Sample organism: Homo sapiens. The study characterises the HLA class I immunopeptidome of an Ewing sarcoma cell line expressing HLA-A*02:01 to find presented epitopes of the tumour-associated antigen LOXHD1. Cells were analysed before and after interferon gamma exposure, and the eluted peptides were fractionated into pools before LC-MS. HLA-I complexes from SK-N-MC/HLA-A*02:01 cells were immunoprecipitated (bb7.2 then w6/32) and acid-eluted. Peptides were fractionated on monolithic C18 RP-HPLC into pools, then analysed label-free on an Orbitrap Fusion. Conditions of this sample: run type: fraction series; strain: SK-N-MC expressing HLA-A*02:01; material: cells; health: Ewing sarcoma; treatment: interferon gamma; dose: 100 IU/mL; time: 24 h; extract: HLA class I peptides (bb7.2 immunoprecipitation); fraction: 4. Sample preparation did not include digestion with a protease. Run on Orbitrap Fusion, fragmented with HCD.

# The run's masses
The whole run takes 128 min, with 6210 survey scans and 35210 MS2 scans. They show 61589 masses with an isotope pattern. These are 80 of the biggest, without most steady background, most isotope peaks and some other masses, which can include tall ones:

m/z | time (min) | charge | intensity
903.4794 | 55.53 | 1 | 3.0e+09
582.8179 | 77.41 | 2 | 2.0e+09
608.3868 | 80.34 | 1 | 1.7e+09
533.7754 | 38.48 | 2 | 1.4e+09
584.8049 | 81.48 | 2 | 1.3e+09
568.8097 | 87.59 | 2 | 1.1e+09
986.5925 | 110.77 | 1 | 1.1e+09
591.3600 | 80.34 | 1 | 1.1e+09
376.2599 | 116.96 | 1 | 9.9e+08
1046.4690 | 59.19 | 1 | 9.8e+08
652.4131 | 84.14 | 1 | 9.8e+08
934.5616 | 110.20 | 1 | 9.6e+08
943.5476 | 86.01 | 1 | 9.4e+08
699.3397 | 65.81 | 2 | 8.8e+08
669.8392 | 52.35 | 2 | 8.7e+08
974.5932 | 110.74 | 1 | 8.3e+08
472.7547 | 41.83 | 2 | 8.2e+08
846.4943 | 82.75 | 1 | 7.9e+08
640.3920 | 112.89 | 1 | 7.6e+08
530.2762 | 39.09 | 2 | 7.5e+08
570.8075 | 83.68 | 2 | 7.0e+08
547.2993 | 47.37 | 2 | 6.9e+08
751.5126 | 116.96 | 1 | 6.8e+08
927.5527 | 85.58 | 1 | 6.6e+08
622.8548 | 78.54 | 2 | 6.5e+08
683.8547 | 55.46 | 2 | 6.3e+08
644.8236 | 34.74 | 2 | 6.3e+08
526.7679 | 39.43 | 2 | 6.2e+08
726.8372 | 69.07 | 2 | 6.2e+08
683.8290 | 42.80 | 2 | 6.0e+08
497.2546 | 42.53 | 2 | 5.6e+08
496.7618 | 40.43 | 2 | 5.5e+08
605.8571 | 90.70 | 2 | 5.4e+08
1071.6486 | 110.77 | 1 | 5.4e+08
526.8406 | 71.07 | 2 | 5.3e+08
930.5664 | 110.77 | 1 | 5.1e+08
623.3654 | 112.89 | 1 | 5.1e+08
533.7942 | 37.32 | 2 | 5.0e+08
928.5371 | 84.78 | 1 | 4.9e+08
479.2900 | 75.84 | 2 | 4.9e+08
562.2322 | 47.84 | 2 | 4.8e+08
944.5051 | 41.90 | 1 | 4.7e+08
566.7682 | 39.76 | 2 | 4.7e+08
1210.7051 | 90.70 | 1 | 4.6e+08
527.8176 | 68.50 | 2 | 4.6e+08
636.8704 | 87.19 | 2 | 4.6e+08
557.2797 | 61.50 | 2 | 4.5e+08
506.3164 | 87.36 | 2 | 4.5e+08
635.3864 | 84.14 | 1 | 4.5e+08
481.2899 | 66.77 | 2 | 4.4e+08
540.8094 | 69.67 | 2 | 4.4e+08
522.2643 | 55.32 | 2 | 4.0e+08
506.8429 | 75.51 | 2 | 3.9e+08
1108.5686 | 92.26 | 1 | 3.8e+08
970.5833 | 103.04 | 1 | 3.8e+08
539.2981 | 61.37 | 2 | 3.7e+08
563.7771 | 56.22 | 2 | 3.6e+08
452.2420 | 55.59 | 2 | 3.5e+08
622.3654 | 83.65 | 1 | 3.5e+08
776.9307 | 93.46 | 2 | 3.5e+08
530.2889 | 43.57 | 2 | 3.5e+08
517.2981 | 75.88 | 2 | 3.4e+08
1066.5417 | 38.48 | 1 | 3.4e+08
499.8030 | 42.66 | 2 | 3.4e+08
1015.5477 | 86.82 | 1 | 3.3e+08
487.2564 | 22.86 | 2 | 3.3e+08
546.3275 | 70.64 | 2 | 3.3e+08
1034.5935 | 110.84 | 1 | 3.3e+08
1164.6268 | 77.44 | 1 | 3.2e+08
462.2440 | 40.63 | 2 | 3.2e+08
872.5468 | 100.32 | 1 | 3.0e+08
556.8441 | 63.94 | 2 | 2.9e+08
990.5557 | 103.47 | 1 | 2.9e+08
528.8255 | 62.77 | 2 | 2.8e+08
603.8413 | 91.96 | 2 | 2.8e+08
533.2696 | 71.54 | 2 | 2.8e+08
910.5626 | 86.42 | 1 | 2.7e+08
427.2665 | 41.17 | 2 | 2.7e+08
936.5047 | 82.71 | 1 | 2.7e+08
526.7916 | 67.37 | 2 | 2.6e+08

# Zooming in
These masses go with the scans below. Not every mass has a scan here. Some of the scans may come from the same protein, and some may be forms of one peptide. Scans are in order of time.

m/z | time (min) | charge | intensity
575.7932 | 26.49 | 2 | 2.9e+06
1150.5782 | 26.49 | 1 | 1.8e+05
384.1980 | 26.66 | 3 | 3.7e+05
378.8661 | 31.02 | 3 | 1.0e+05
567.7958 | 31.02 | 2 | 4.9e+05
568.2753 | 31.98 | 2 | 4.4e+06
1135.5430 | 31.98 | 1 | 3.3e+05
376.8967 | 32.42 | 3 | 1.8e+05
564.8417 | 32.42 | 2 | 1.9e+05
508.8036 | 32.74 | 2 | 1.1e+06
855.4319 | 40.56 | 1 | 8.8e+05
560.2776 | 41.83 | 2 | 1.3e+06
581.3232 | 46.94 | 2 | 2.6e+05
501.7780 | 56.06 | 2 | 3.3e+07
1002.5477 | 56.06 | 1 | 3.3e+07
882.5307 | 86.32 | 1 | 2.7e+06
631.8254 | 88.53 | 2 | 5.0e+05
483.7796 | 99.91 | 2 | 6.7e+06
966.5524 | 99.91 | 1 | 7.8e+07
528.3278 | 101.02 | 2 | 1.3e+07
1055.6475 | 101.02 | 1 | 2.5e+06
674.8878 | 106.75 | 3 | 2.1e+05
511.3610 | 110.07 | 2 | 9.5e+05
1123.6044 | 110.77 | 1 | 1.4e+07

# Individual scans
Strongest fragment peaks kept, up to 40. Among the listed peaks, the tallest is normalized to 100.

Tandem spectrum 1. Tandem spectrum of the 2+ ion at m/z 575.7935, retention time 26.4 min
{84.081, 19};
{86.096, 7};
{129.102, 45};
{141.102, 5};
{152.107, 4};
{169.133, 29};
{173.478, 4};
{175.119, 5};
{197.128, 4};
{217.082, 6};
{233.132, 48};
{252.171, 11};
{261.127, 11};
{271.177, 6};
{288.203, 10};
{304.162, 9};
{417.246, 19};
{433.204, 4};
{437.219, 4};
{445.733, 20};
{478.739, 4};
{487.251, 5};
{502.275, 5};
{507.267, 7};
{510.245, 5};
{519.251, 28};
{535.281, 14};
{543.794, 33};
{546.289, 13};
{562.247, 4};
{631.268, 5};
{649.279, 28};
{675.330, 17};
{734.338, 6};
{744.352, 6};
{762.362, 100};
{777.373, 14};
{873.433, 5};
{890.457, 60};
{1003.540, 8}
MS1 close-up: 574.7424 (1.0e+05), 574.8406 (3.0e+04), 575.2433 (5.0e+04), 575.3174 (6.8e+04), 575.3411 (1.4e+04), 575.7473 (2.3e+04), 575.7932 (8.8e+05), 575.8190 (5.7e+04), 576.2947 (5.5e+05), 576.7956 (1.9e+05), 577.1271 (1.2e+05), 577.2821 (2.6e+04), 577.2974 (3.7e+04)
Plausible peptides:
  M(+15.99)LKSEEERL - confident
Source protein: Retinoblastoma-associated protein (RB1, P06400)
Ion assignments: 84.081 is Imm-K-NH3, 86.096 is Imm-L/I, 197.128 is b2-CH4SO, 217.082 is internal SE, 233.132 is a2, 261.127 is b2, 271.177 is y2-NH3, 288.203 is y2, 417.246 is y3, 437.219 is y7-NH3^2, 445.733 is y7^2, 502.275 is y8^2, 510.245 is b8^2, 543.794 is p-CH4SO^2, 546.289 is y4, 675.330 is y5, 734.338 is b6, 744.352 is y6-H2O, 762.362 is y6, 873.433 is y7-NH3, 890.457 is y7, 1003.540 is y8

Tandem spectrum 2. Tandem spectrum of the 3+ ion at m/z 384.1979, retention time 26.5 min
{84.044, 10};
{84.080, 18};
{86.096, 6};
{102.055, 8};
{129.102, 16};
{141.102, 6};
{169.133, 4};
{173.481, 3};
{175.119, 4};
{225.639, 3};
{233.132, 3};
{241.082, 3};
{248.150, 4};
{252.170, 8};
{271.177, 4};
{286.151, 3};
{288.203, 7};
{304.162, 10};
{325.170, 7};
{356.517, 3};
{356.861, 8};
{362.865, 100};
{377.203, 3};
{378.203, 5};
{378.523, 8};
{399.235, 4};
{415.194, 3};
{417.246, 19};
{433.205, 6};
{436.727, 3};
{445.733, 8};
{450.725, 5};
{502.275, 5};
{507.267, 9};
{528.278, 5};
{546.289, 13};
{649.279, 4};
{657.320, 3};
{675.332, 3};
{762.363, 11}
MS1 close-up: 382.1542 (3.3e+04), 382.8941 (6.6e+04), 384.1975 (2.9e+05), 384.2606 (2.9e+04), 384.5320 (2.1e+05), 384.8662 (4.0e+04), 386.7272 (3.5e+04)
Same neutral mass as scan 1, at another charge and at about the same time. Recurring here: that scan's y2, y3, y4, y5, y6, y7^2 and y8^2.
Plausible peptides:
  M(+15.99)LKSEEERL - confident
Source protein: Retinoblastoma-associated protein (RB1, P06400)
Ion assignments: 84.044 is Imm-E-H2O, 84.080 is Imm-K-NH3, 86.096 is Imm-L/I, 102.055 is Imm-E, 233.132 is a2, 271.177 is y2-NH3, 288.203 is y2, 362.865 is p-CH4SO^3, 378.523 is p-NH3^3, 399.235 is y3-H2O, 415.194 is internal EER, 417.246 is y3, 436.727 is y7-H2O^2, 445.733 is y7^2, 502.275 is y8^2, 528.278 is y4-H2O, 546.289 is y4, 657.320 is y5-H2O, 675.332 is y5, 762.363 is y6

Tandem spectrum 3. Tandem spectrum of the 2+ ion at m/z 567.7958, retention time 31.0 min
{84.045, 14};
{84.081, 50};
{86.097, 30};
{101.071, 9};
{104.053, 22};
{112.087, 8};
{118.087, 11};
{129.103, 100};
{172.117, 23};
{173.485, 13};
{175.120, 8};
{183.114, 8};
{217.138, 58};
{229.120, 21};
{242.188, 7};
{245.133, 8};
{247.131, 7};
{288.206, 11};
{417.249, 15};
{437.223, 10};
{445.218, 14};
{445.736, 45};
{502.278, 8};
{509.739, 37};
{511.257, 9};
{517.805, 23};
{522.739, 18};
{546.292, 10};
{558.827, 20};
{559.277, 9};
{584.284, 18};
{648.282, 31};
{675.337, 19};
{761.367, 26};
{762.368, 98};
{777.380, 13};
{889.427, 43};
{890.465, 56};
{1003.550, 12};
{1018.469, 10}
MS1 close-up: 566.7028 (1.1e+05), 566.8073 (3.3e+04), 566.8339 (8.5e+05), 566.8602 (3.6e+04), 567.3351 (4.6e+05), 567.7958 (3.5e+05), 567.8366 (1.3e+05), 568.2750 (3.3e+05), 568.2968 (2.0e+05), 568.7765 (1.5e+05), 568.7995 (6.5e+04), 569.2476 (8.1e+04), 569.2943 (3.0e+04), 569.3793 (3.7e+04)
Compared with scan 2, this peptide measures about 15.99 Da lighter. Recurring here: that scan's y2, y3, y4, y5, y6, y7^2 and y8^2.
Plausible peptides:
  MLKSEEERL - confident
Source protein: Retinoblastoma-associated protein (RB1, P06400)
Ion assignments: 84.045 is Imm-E-H2O, 84.081 is Imm-K-NH3, 86.097 is Imm-L/I, 104.053 is Imm-M, 112.087 is Imm-R-NH3, 217.138 is a2, 242.188 is internal LK, 245.133 is b2, 288.206 is y2, 417.249 is y3, 437.223 is y7-NH3^2, 445.736 is y7^2, 502.278 is y8^2, 546.292 is y4, 675.337 is y5, 762.368 is y6, 890.465 is y7, 1003.550 is y8

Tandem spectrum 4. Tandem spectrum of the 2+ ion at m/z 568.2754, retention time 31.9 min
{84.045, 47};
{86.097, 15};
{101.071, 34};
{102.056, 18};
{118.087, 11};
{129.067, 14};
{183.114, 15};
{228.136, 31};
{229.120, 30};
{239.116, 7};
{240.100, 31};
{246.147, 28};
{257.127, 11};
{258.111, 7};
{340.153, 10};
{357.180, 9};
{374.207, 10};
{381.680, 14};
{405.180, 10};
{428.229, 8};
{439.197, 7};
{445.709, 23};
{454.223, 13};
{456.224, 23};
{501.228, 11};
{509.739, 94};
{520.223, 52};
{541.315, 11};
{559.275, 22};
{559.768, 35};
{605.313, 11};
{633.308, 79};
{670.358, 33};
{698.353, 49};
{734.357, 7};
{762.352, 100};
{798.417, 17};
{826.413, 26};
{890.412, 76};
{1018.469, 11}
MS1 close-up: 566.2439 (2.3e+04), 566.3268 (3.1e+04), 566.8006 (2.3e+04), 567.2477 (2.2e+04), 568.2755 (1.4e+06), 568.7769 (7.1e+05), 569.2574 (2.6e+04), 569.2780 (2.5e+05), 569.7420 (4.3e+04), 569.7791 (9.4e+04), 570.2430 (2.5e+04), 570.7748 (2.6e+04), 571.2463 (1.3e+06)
Plausible peptides:
  RM(+15.99)SELEQQV - confident
Source protein: X-box-binding protein 1 (XBP1, P17861)
Ion assignments: 84.045 is Imm-E-H2O, 86.097 is Imm-L/I, 101.071 is Imm-Q, 102.056 is Imm-E, 118.087 is y1, 228.136 is y2-H2O, 229.120 is y2-NH3, 240.100 is internal EQ-H2O, 246.147 is y2, 257.127 is internal QQ, 258.111 is internal EQ, 357.180 is y3-NH3, 374.207 is y3, 381.680 is b6^2, 445.709 is b7^2, 456.224 is b4-CH4SO, 501.228 is b8-NH3^2, 509.739 is b8^2, 520.223 is b4, 559.275 is p-H2O^2, 559.768 is p-NH3^2, 605.313 is a5, 633.308 is b5, 698.353 is b6-CH4SO, 734.357 is a6, 762.352 is b6, 826.413 is b7-CH4SO, 890.412 is b7, 1018.469 is b8

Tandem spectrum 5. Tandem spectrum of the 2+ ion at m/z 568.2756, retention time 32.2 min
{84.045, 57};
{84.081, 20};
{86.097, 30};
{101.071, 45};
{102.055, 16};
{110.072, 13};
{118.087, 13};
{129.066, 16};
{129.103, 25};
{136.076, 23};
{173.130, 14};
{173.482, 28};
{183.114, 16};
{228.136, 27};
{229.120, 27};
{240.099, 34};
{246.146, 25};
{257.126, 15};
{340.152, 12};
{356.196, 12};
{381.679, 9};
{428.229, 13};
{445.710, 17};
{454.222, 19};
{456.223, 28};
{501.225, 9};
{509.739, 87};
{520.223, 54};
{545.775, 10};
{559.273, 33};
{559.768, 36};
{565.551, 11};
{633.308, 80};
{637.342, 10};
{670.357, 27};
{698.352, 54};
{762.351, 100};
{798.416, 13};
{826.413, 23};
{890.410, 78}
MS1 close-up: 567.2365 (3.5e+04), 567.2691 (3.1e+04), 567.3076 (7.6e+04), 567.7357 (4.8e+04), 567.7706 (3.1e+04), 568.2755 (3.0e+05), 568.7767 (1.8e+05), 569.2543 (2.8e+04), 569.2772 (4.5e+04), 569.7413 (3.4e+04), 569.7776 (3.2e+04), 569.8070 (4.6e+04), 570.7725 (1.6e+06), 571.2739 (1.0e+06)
The same precursor as scan 4 and at about the same time. The peaks in common include scan 4's b5, b6, b6^2, b7, b7^2, b8^2, y1 and y2.
Plausible peptides:
  RM(+15.99)SELEQQV - confident
Source protein: X-box-binding protein 1 (XBP1, P17861)
Ion assignments: 84.045 is Imm-E-H2O, 86.097 is Imm-L/I, 101.071 is Imm-Q, 102.055 is Imm-E, 118.087 is y1, 228.136 is y2-H2O, 229.120 is y2-NH3, 246.146 is y2, 257.126 is internal QQ, 356.196 is y3-H2O, 381.679 is b6^2, 445.710 is b7^2, 456.223 is b4-CH4SO, 501.225 is b8-NH3^2, 509.739 is b8^2, 520.223 is b4, 559.273 is p-H2O^2, 559.768 is p-NH3^2, 633.308 is b5, 698.352 is b6-CH4SO, 762.351 is b6, 826.413 is b7-CH4SO, 890.410 is b7

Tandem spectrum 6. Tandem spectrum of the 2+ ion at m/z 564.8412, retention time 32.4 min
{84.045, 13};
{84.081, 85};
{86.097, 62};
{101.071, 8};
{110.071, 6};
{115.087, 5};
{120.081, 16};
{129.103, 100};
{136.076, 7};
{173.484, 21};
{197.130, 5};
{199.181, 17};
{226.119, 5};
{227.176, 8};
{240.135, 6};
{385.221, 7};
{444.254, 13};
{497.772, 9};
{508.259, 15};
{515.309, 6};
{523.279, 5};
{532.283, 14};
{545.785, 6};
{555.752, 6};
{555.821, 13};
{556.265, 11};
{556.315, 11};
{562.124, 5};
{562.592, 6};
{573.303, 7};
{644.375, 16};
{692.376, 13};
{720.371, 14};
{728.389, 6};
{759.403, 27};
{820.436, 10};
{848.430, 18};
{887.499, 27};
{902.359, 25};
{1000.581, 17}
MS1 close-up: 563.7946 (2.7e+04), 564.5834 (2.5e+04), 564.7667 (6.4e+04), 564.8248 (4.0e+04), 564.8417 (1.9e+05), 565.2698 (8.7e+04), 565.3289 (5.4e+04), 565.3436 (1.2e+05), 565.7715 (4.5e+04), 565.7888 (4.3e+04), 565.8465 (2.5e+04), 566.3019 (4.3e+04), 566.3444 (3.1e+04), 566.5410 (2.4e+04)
Plausible peptides:
  KLKDQLREV - fairly confident
Ion assignments: 84.045 is Imm-E-H2O, 84.081 is Imm-K-NH3, 86.097 is Imm-L/I, 101.071 is Imm-Q, 385.221 is y3-H2O, 444.254 is y7^2, 644.375 is y5, 759.403 is y6, 887.499 is y7, 1000.581 is y8

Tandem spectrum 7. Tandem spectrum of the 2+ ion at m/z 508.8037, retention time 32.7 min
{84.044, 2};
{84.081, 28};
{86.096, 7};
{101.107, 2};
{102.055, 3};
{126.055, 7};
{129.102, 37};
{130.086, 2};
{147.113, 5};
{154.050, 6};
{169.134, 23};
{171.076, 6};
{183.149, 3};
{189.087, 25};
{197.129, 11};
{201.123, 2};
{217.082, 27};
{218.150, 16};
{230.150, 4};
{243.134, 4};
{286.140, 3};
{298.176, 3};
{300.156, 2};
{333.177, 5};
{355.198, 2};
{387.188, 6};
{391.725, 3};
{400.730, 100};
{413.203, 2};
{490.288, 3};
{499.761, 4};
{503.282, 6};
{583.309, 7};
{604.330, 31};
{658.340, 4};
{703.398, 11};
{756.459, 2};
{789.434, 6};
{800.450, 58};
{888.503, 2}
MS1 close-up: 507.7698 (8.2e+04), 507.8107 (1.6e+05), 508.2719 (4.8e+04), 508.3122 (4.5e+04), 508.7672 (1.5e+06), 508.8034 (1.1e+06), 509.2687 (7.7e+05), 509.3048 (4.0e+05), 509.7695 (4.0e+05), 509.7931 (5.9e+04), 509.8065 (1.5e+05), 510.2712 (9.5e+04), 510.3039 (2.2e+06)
Plausible peptides:
  KVLADTKEL - fairly confident
Source protein: Perilipin-3 (PLIN3, O60664)
Ion assignments: 84.044 is Imm-E-H2O, 84.081 is Imm-K-NH3, 86.096 is Imm-L/I, 101.107 is a1, 102.055 is Imm-E, 243.134 is y2-H2O, 490.288 is y4, 658.340 is y6-H2O, 756.459 is b7, 789.434 is y7, 888.503 is y8

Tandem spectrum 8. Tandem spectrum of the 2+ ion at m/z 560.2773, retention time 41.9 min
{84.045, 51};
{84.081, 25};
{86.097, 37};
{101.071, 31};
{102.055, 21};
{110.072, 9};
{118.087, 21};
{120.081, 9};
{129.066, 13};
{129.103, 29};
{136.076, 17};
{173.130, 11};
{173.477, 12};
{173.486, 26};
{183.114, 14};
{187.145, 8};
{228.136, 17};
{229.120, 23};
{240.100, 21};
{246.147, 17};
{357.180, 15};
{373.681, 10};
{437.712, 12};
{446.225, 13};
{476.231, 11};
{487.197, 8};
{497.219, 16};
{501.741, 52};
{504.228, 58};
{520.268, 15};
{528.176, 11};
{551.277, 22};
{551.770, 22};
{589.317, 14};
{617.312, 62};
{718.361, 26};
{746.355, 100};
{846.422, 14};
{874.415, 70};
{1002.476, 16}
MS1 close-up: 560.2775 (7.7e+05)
Against scan 4, this peptide measures about 16.00 Da lighter. The peaks in common include that scan's y1 and y2. Moved by the same mass, divided by the ion's charge: that scan's b4 to 504.228, b5 to 617.312, b6 to 746.355, b6^2 to 373.681, b7 to 874.415.
Plausible peptides:
  RMSELEQQV - confident
Source protein: X-box-binding protein 1 (XBP1, P17861)
Ion assignments: 84.045 is Imm-E-H2O, 86.097 is Imm-L/I, 101.071 is Imm-Q, 102.055 is Imm-E, 118.087 is y1, 228.136 is y2-H2O, 229.120 is y2-NH3, 246.147 is y2, 357.180 is y3-NH3, 373.681 is b6^2, 437.712 is b7^2, 476.231 is a4, 487.197 is b4-NH3, 501.741 is b8^2, 504.228 is b4, 551.277 is p-H2O^2, 551.770 is p-NH3^2, 589.317 is a5, 617.312 is b5, 718.361 is a6, 746.355 is b6, 846.422 is a7, 874.415 is b7, 1002.476 is b8

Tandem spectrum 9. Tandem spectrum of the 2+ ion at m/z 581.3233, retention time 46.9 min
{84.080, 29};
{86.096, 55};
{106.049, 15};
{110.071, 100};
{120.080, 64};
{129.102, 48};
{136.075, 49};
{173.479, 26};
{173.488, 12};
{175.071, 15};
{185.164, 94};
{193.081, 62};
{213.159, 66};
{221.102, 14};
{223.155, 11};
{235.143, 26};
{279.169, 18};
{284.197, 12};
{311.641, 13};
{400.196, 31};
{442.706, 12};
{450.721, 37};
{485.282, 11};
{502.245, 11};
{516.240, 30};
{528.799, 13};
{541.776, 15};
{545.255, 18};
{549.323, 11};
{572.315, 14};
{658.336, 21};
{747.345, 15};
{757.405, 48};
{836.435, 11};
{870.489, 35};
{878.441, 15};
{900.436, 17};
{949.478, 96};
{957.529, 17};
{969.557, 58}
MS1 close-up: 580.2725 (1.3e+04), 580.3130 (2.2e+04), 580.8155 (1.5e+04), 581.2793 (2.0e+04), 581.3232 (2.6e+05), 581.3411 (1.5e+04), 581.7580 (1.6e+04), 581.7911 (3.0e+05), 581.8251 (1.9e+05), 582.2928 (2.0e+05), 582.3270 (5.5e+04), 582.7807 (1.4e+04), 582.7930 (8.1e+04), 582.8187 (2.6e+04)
Plausible peptides:
  VLADTKELVSS - confident
Source protein: Perilipin-3 (PLIN3, O60664)
Ion assignments: 84.080 is Imm-K-NH3, 86.096 is Imm-L/I, 106.049 is y1, 175.071 is y2-H2O, 185.164 is a2, 193.081 is y2, 213.159 is b2, 284.197 is b3, 485.282 is b9^2, 528.799 is b10^2, 572.315 is p-H2O^2, 757.405 is b7, 870.489 is b8, 878.441 is y8, 949.478 is y9, 969.557 is b9

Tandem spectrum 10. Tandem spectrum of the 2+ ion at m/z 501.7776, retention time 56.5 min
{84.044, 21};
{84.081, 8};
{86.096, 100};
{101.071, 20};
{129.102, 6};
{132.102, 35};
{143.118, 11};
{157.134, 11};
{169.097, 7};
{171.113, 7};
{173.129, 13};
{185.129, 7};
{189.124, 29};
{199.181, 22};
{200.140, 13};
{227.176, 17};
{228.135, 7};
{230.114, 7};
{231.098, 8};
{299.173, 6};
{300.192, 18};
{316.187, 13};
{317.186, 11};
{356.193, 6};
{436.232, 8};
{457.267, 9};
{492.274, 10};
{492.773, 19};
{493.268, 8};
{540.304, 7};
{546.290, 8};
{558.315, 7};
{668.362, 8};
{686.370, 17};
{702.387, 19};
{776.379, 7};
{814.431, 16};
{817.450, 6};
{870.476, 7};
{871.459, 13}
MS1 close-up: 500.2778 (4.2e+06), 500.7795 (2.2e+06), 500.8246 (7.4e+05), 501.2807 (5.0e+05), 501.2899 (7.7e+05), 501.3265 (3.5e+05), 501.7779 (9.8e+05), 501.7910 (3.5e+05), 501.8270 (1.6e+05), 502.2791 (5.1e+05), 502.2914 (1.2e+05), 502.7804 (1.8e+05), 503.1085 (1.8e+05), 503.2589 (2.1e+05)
Plausible peptides:
  ILTETQQGL - confident
Source protein: Ankyrin repeat domain-containing protein 17 (ANKRD17, O75179)
Ion assignments: 84.044 is Imm-E-H2O, 86.096 is Imm-L/I, 101.071 is Imm-Q, 132.102 is y1, 171.113 is y2-H2O, 189.124 is y2, 199.181 is a2, 227.176 is b2, 230.114 is internal TQ, 231.098 is internal TE, 299.173 is y3-H2O, 317.186 is y3, 457.267 is b4, 492.773 is p-H2O^2, 493.268 is p-NH3^2, 540.304 is b5-H2O, 546.290 is y5, 558.315 is b5, 668.362 is b6-H2O, 686.370 is b6, 776.379 is y7, 814.431 is b7, 871.459 is b8

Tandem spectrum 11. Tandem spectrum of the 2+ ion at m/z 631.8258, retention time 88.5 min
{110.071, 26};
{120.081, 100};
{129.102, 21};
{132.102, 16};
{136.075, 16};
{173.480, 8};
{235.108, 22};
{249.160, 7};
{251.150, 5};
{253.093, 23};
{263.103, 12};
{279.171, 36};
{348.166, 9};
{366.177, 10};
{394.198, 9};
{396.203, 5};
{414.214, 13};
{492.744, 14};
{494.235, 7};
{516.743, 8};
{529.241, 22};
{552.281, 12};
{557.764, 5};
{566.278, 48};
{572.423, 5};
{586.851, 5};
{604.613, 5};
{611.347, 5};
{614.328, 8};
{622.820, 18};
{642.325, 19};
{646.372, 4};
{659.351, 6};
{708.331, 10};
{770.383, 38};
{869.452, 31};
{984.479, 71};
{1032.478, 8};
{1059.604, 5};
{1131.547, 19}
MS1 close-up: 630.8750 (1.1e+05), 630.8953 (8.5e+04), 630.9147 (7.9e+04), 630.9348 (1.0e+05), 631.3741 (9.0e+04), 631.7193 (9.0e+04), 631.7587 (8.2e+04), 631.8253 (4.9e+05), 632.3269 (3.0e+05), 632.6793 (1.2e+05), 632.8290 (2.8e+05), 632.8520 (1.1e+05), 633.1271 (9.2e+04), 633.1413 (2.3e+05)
Plausible peptides:
  YLHDLQVDFL - confident
Source protein: Apoptotic protease-activating factor 1 (APAF1, O14727)
Ion assignments: 110.071 is Imm-H, 120.081 is Imm-F, 132.102 is y1, 136.075 is Imm-Y, 235.108 is internal DF-CO, 249.160 is a2, 251.150 is internal LH, 253.093 is internal HD, 263.103 is internal DF, 279.171 is y2, 366.177 is internal LHD, 394.198 is y3, 396.203 is b3-H2O, 414.214 is b3, 492.744 is b8^2, 494.235 is internal HDLQ, 529.241 is b4, 557.764 is b9-NH3^2, 566.278 is b9^2, 614.328 is a5, 622.820 is p-H2O^2, 642.325 is b5, 770.383 is b6, 869.452 is b7, 984.479 is b8, 1131.547 is b9

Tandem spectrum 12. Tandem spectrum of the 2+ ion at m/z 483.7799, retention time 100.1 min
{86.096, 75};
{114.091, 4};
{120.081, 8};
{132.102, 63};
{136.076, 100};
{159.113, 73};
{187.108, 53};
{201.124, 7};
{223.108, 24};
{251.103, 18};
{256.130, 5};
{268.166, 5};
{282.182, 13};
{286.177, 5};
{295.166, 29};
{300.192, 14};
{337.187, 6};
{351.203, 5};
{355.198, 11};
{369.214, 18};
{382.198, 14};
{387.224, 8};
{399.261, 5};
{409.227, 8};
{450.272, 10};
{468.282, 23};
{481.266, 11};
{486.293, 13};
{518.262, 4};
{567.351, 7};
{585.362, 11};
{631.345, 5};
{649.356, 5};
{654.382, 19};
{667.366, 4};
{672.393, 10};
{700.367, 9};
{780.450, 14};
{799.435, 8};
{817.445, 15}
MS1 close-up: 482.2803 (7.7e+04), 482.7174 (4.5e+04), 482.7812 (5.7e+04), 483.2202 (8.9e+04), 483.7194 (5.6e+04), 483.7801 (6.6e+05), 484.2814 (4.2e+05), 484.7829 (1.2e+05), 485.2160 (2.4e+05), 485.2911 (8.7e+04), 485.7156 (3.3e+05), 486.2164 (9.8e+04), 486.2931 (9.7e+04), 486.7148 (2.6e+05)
Plausible peptides:
  SVISVVSYL - confident
Source protein: Reticulon-3 (RTN3, O95197)
Ion assignments: 86.096 is Imm-L/I, 114.091 is y1-H2O, 132.102 is y1, 136.076 is Imm-Y, 159.113 is a2, 187.108 is b2, 201.124 is internal IS, 223.108 is internal SY-CO, 251.103 is internal SY, 268.166 is internal SVV-H2O, 282.182 is b3-H2O, 286.177 is internal SVV, 295.166 is y2, 300.192 is b3, 369.214 is b4-H2O, 382.198 is y3, 387.224 is b4, 399.261 is internal VISV, 468.282 is b5-H2O, 481.266 is y4, 486.293 is b5, 567.351 is b6-H2O, 585.362 is b6, 649.356 is y6-H2O, 654.382 is b7-H2O, 667.366 is y6, 672.393 is b7, 780.450 is y7, 817.445 is b8-H2O

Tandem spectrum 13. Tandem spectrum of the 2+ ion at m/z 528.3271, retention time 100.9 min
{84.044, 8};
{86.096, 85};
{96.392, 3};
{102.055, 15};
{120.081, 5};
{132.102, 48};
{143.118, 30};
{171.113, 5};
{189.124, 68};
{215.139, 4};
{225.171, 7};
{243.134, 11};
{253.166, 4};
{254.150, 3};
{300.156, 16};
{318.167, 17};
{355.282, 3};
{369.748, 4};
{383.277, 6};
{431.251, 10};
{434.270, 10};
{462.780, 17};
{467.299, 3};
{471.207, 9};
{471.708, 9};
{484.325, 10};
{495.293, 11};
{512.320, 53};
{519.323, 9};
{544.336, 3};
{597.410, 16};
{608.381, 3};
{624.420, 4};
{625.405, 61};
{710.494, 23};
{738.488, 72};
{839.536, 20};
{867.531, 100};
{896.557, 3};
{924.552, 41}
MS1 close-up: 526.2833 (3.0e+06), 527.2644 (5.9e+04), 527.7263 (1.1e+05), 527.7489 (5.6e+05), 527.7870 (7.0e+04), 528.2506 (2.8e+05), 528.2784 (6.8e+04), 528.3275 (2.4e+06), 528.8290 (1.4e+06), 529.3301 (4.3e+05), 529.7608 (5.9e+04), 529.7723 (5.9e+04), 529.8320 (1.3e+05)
Plausible peptides:
  RLLEILEGL - confident
Source protein: Protein disulfide isomerase CRELD2 (CRELD2, Q6UXH1)
Ion assignments: 84.044 is Imm-E-H2O, 86.096 is Imm-L/I, 102.055 is Imm-E, 132.102 is y1, 171.113 is y2-H2O, 189.124 is y2, 215.139 is internal LE-CO, 243.134 is internal LE, 253.166 is b2-NH3, 300.156 is y3-H2O, 318.167 is y3, 355.282 is a3, 369.748 is b6^2, 383.277 is b3, 431.251 is y4, 434.270 is b7^2, 462.780 is b8^2, 484.325 is a4, 495.293 is b4-NH3, 512.320 is b4, 519.323 is p-H2O^2, 544.336 is y5, 597.410 is a5, 608.381 is b5-NH3, 625.405 is b5, 710.494 is a6, 738.488 is b6, 839.536 is a7, 867.531 is b7, 896.557 is a8, 924.552 is b8

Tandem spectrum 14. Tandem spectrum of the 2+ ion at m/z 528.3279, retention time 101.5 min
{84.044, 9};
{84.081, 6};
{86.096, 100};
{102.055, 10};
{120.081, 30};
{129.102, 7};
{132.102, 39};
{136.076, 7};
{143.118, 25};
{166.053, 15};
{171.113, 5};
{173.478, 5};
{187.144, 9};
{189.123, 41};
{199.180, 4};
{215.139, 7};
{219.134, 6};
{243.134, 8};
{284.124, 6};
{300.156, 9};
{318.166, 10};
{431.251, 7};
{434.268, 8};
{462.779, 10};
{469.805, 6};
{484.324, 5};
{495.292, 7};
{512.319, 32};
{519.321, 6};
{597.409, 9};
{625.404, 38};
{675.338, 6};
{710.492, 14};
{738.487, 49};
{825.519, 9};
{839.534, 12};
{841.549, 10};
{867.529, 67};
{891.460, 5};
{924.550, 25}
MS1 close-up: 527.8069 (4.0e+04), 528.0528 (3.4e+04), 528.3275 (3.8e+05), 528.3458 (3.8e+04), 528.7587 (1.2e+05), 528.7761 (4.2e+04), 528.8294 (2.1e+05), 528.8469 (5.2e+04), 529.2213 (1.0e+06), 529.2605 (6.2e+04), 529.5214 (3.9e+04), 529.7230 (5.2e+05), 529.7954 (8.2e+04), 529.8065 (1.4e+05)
Same precursor as scan 13. Shared peaks include that scan's b7, b7^2, b8, b8^2, y1, y2, y3 and y4.
Plausible peptides:
  RLLEILEGL - confident
Source protein: Protein disulfide isomerase CRELD2 (CRELD2, Q6UXH1)
Ion assignments: 84.044 is Imm-E-H2O, 86.096 is Imm-L/I, 102.055 is Imm-E, 132.102 is y1, 171.113 is y2-H2O, 189.123 is y2, 215.139 is internal LE-CO, 243.134 is internal LE, 300.156 is y3-H2O, 318.166 is y3, 431.251 is y4, 434.268 is b7^2, 462.779 is b8^2, 484.324 is a4, 495.292 is b4-NH3, 512.319 is b4, 519.321 is p-H2O^2, 597.409 is a5, 625.404 is b5, 710.492 is a6, 738.487 is b6, 839.534 is a7, 867.529 is b7, 924.550 is b8

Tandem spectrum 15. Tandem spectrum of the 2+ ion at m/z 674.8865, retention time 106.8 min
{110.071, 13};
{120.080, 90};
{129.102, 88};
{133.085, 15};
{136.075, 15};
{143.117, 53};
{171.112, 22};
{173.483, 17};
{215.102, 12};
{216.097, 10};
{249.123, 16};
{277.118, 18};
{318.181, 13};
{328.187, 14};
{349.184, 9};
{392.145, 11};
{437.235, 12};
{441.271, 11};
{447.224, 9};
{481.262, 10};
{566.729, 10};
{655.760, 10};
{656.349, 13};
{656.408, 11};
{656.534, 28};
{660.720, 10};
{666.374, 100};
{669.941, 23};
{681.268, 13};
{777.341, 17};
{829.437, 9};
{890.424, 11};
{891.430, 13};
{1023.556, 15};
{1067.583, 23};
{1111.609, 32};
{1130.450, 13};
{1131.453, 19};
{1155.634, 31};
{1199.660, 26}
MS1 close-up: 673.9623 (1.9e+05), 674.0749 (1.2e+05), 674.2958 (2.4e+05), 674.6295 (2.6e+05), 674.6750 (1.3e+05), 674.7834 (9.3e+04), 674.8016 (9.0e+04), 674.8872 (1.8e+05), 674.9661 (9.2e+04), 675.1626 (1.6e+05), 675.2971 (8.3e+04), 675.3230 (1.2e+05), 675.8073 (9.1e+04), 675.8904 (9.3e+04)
Plausible peptides: unassigned

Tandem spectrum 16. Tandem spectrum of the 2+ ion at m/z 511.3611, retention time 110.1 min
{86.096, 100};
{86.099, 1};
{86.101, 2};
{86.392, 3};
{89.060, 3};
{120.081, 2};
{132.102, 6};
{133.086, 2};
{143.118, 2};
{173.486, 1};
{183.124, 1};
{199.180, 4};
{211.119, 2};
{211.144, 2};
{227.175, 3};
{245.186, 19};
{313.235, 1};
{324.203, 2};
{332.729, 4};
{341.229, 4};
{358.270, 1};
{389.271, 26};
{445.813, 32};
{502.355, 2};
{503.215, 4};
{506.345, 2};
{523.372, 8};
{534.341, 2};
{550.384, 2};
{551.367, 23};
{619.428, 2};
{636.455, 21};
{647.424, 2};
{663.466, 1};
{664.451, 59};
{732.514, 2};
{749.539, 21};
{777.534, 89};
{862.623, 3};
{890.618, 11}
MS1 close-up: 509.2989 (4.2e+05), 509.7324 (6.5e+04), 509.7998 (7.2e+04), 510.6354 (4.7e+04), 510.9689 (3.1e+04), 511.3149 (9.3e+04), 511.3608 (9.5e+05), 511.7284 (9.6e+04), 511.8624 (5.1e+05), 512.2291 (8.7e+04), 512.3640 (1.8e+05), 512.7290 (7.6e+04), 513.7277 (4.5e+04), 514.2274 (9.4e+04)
Plausible peptides:
  RALPLLLLL - fairly confident
  ALRPLLLLL - doubtful
Source protein: Neurogenic locus notch homolog protein 3 (NOTCH3, Q9UM47)
Ion assignments, taking the likeliest candidate: 86.096 is Imm-L/I, 132.102 is y1, 211.119 is b2-NH3, 211.144 is internal LP, 227.175 is y2-H2O, 245.186 is y2, 313.235 is a3, 324.203 is b3-NH3, 332.729 is b6^2, 341.229 is b3, 358.270 is y3, 389.271 is b7^2, 445.813 is b8^2, 502.355 is p-H2O^2, 523.372 is a5, 534.341 is b5-NH3, 551.367 is b5, 636.455 is a6, 647.424 is b6-NH3, 664.451 is b6, 749.539 is a7, 777.534 is b7, 862.623 is a8, 890.618 is b8

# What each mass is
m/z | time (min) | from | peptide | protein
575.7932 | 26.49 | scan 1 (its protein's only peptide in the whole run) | M(+15.99)LKSEEERL | RB1 (rests on one peptide)
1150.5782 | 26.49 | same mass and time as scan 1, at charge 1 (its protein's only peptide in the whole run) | M(+15.99)LKSEEERL | RB1 (rests on one peptide)
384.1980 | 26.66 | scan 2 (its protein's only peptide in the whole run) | M(+15.99)LKSEEERL | RB1 (rests on one peptide)
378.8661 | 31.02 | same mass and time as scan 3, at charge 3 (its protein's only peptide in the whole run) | MLKSEEERL | RB1 (rests on one peptide)
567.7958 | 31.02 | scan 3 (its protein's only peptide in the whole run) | MLKSEEERL | RB1 (rests on one peptide)
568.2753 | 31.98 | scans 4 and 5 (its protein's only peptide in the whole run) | RM(+15.99)SELEQQV | XBP1 (rests on one peptide)
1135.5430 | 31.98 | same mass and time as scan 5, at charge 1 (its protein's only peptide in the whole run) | RM(+15.99)SELEQQV | XBP1 (rests on one peptide)
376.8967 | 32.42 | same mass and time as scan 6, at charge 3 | KLKDQLREV | -
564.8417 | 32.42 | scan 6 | KLKDQLREV | -
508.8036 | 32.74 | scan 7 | KVLADTKEL | PLIN3
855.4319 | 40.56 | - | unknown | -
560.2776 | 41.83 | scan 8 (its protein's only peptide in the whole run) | RMSELEQQV | XBP1 (rests on one peptide)
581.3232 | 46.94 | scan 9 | VLADTKELVSS | PLIN3
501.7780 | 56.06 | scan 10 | ILTETQQGL | ANKRD17
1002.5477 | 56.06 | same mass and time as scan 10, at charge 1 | ILTETQQGL | ANKRD17
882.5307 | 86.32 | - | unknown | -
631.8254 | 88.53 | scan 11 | YLHDLQVDFL | APAF1
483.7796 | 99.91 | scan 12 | SVISVVSYL | RTN3
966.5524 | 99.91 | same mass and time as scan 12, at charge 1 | SVISVVSYL | RTN3
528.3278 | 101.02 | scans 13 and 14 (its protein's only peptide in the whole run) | RLLEILEGL | CRELD2 (rests on one peptide)
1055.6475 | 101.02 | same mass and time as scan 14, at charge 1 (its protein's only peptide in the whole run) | RLLEILEGL | CRELD2 (rests on one peptide)
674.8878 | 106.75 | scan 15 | unknown | -
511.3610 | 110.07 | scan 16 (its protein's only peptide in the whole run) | RALPLLLLL | NOTCH3 (rests on one peptide)
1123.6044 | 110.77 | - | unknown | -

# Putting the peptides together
- Scans 7 and 9: 2 peptides of Perilipin-3 (PLIN3, O60664). These scans cover residues 116-127 of its 434 residues.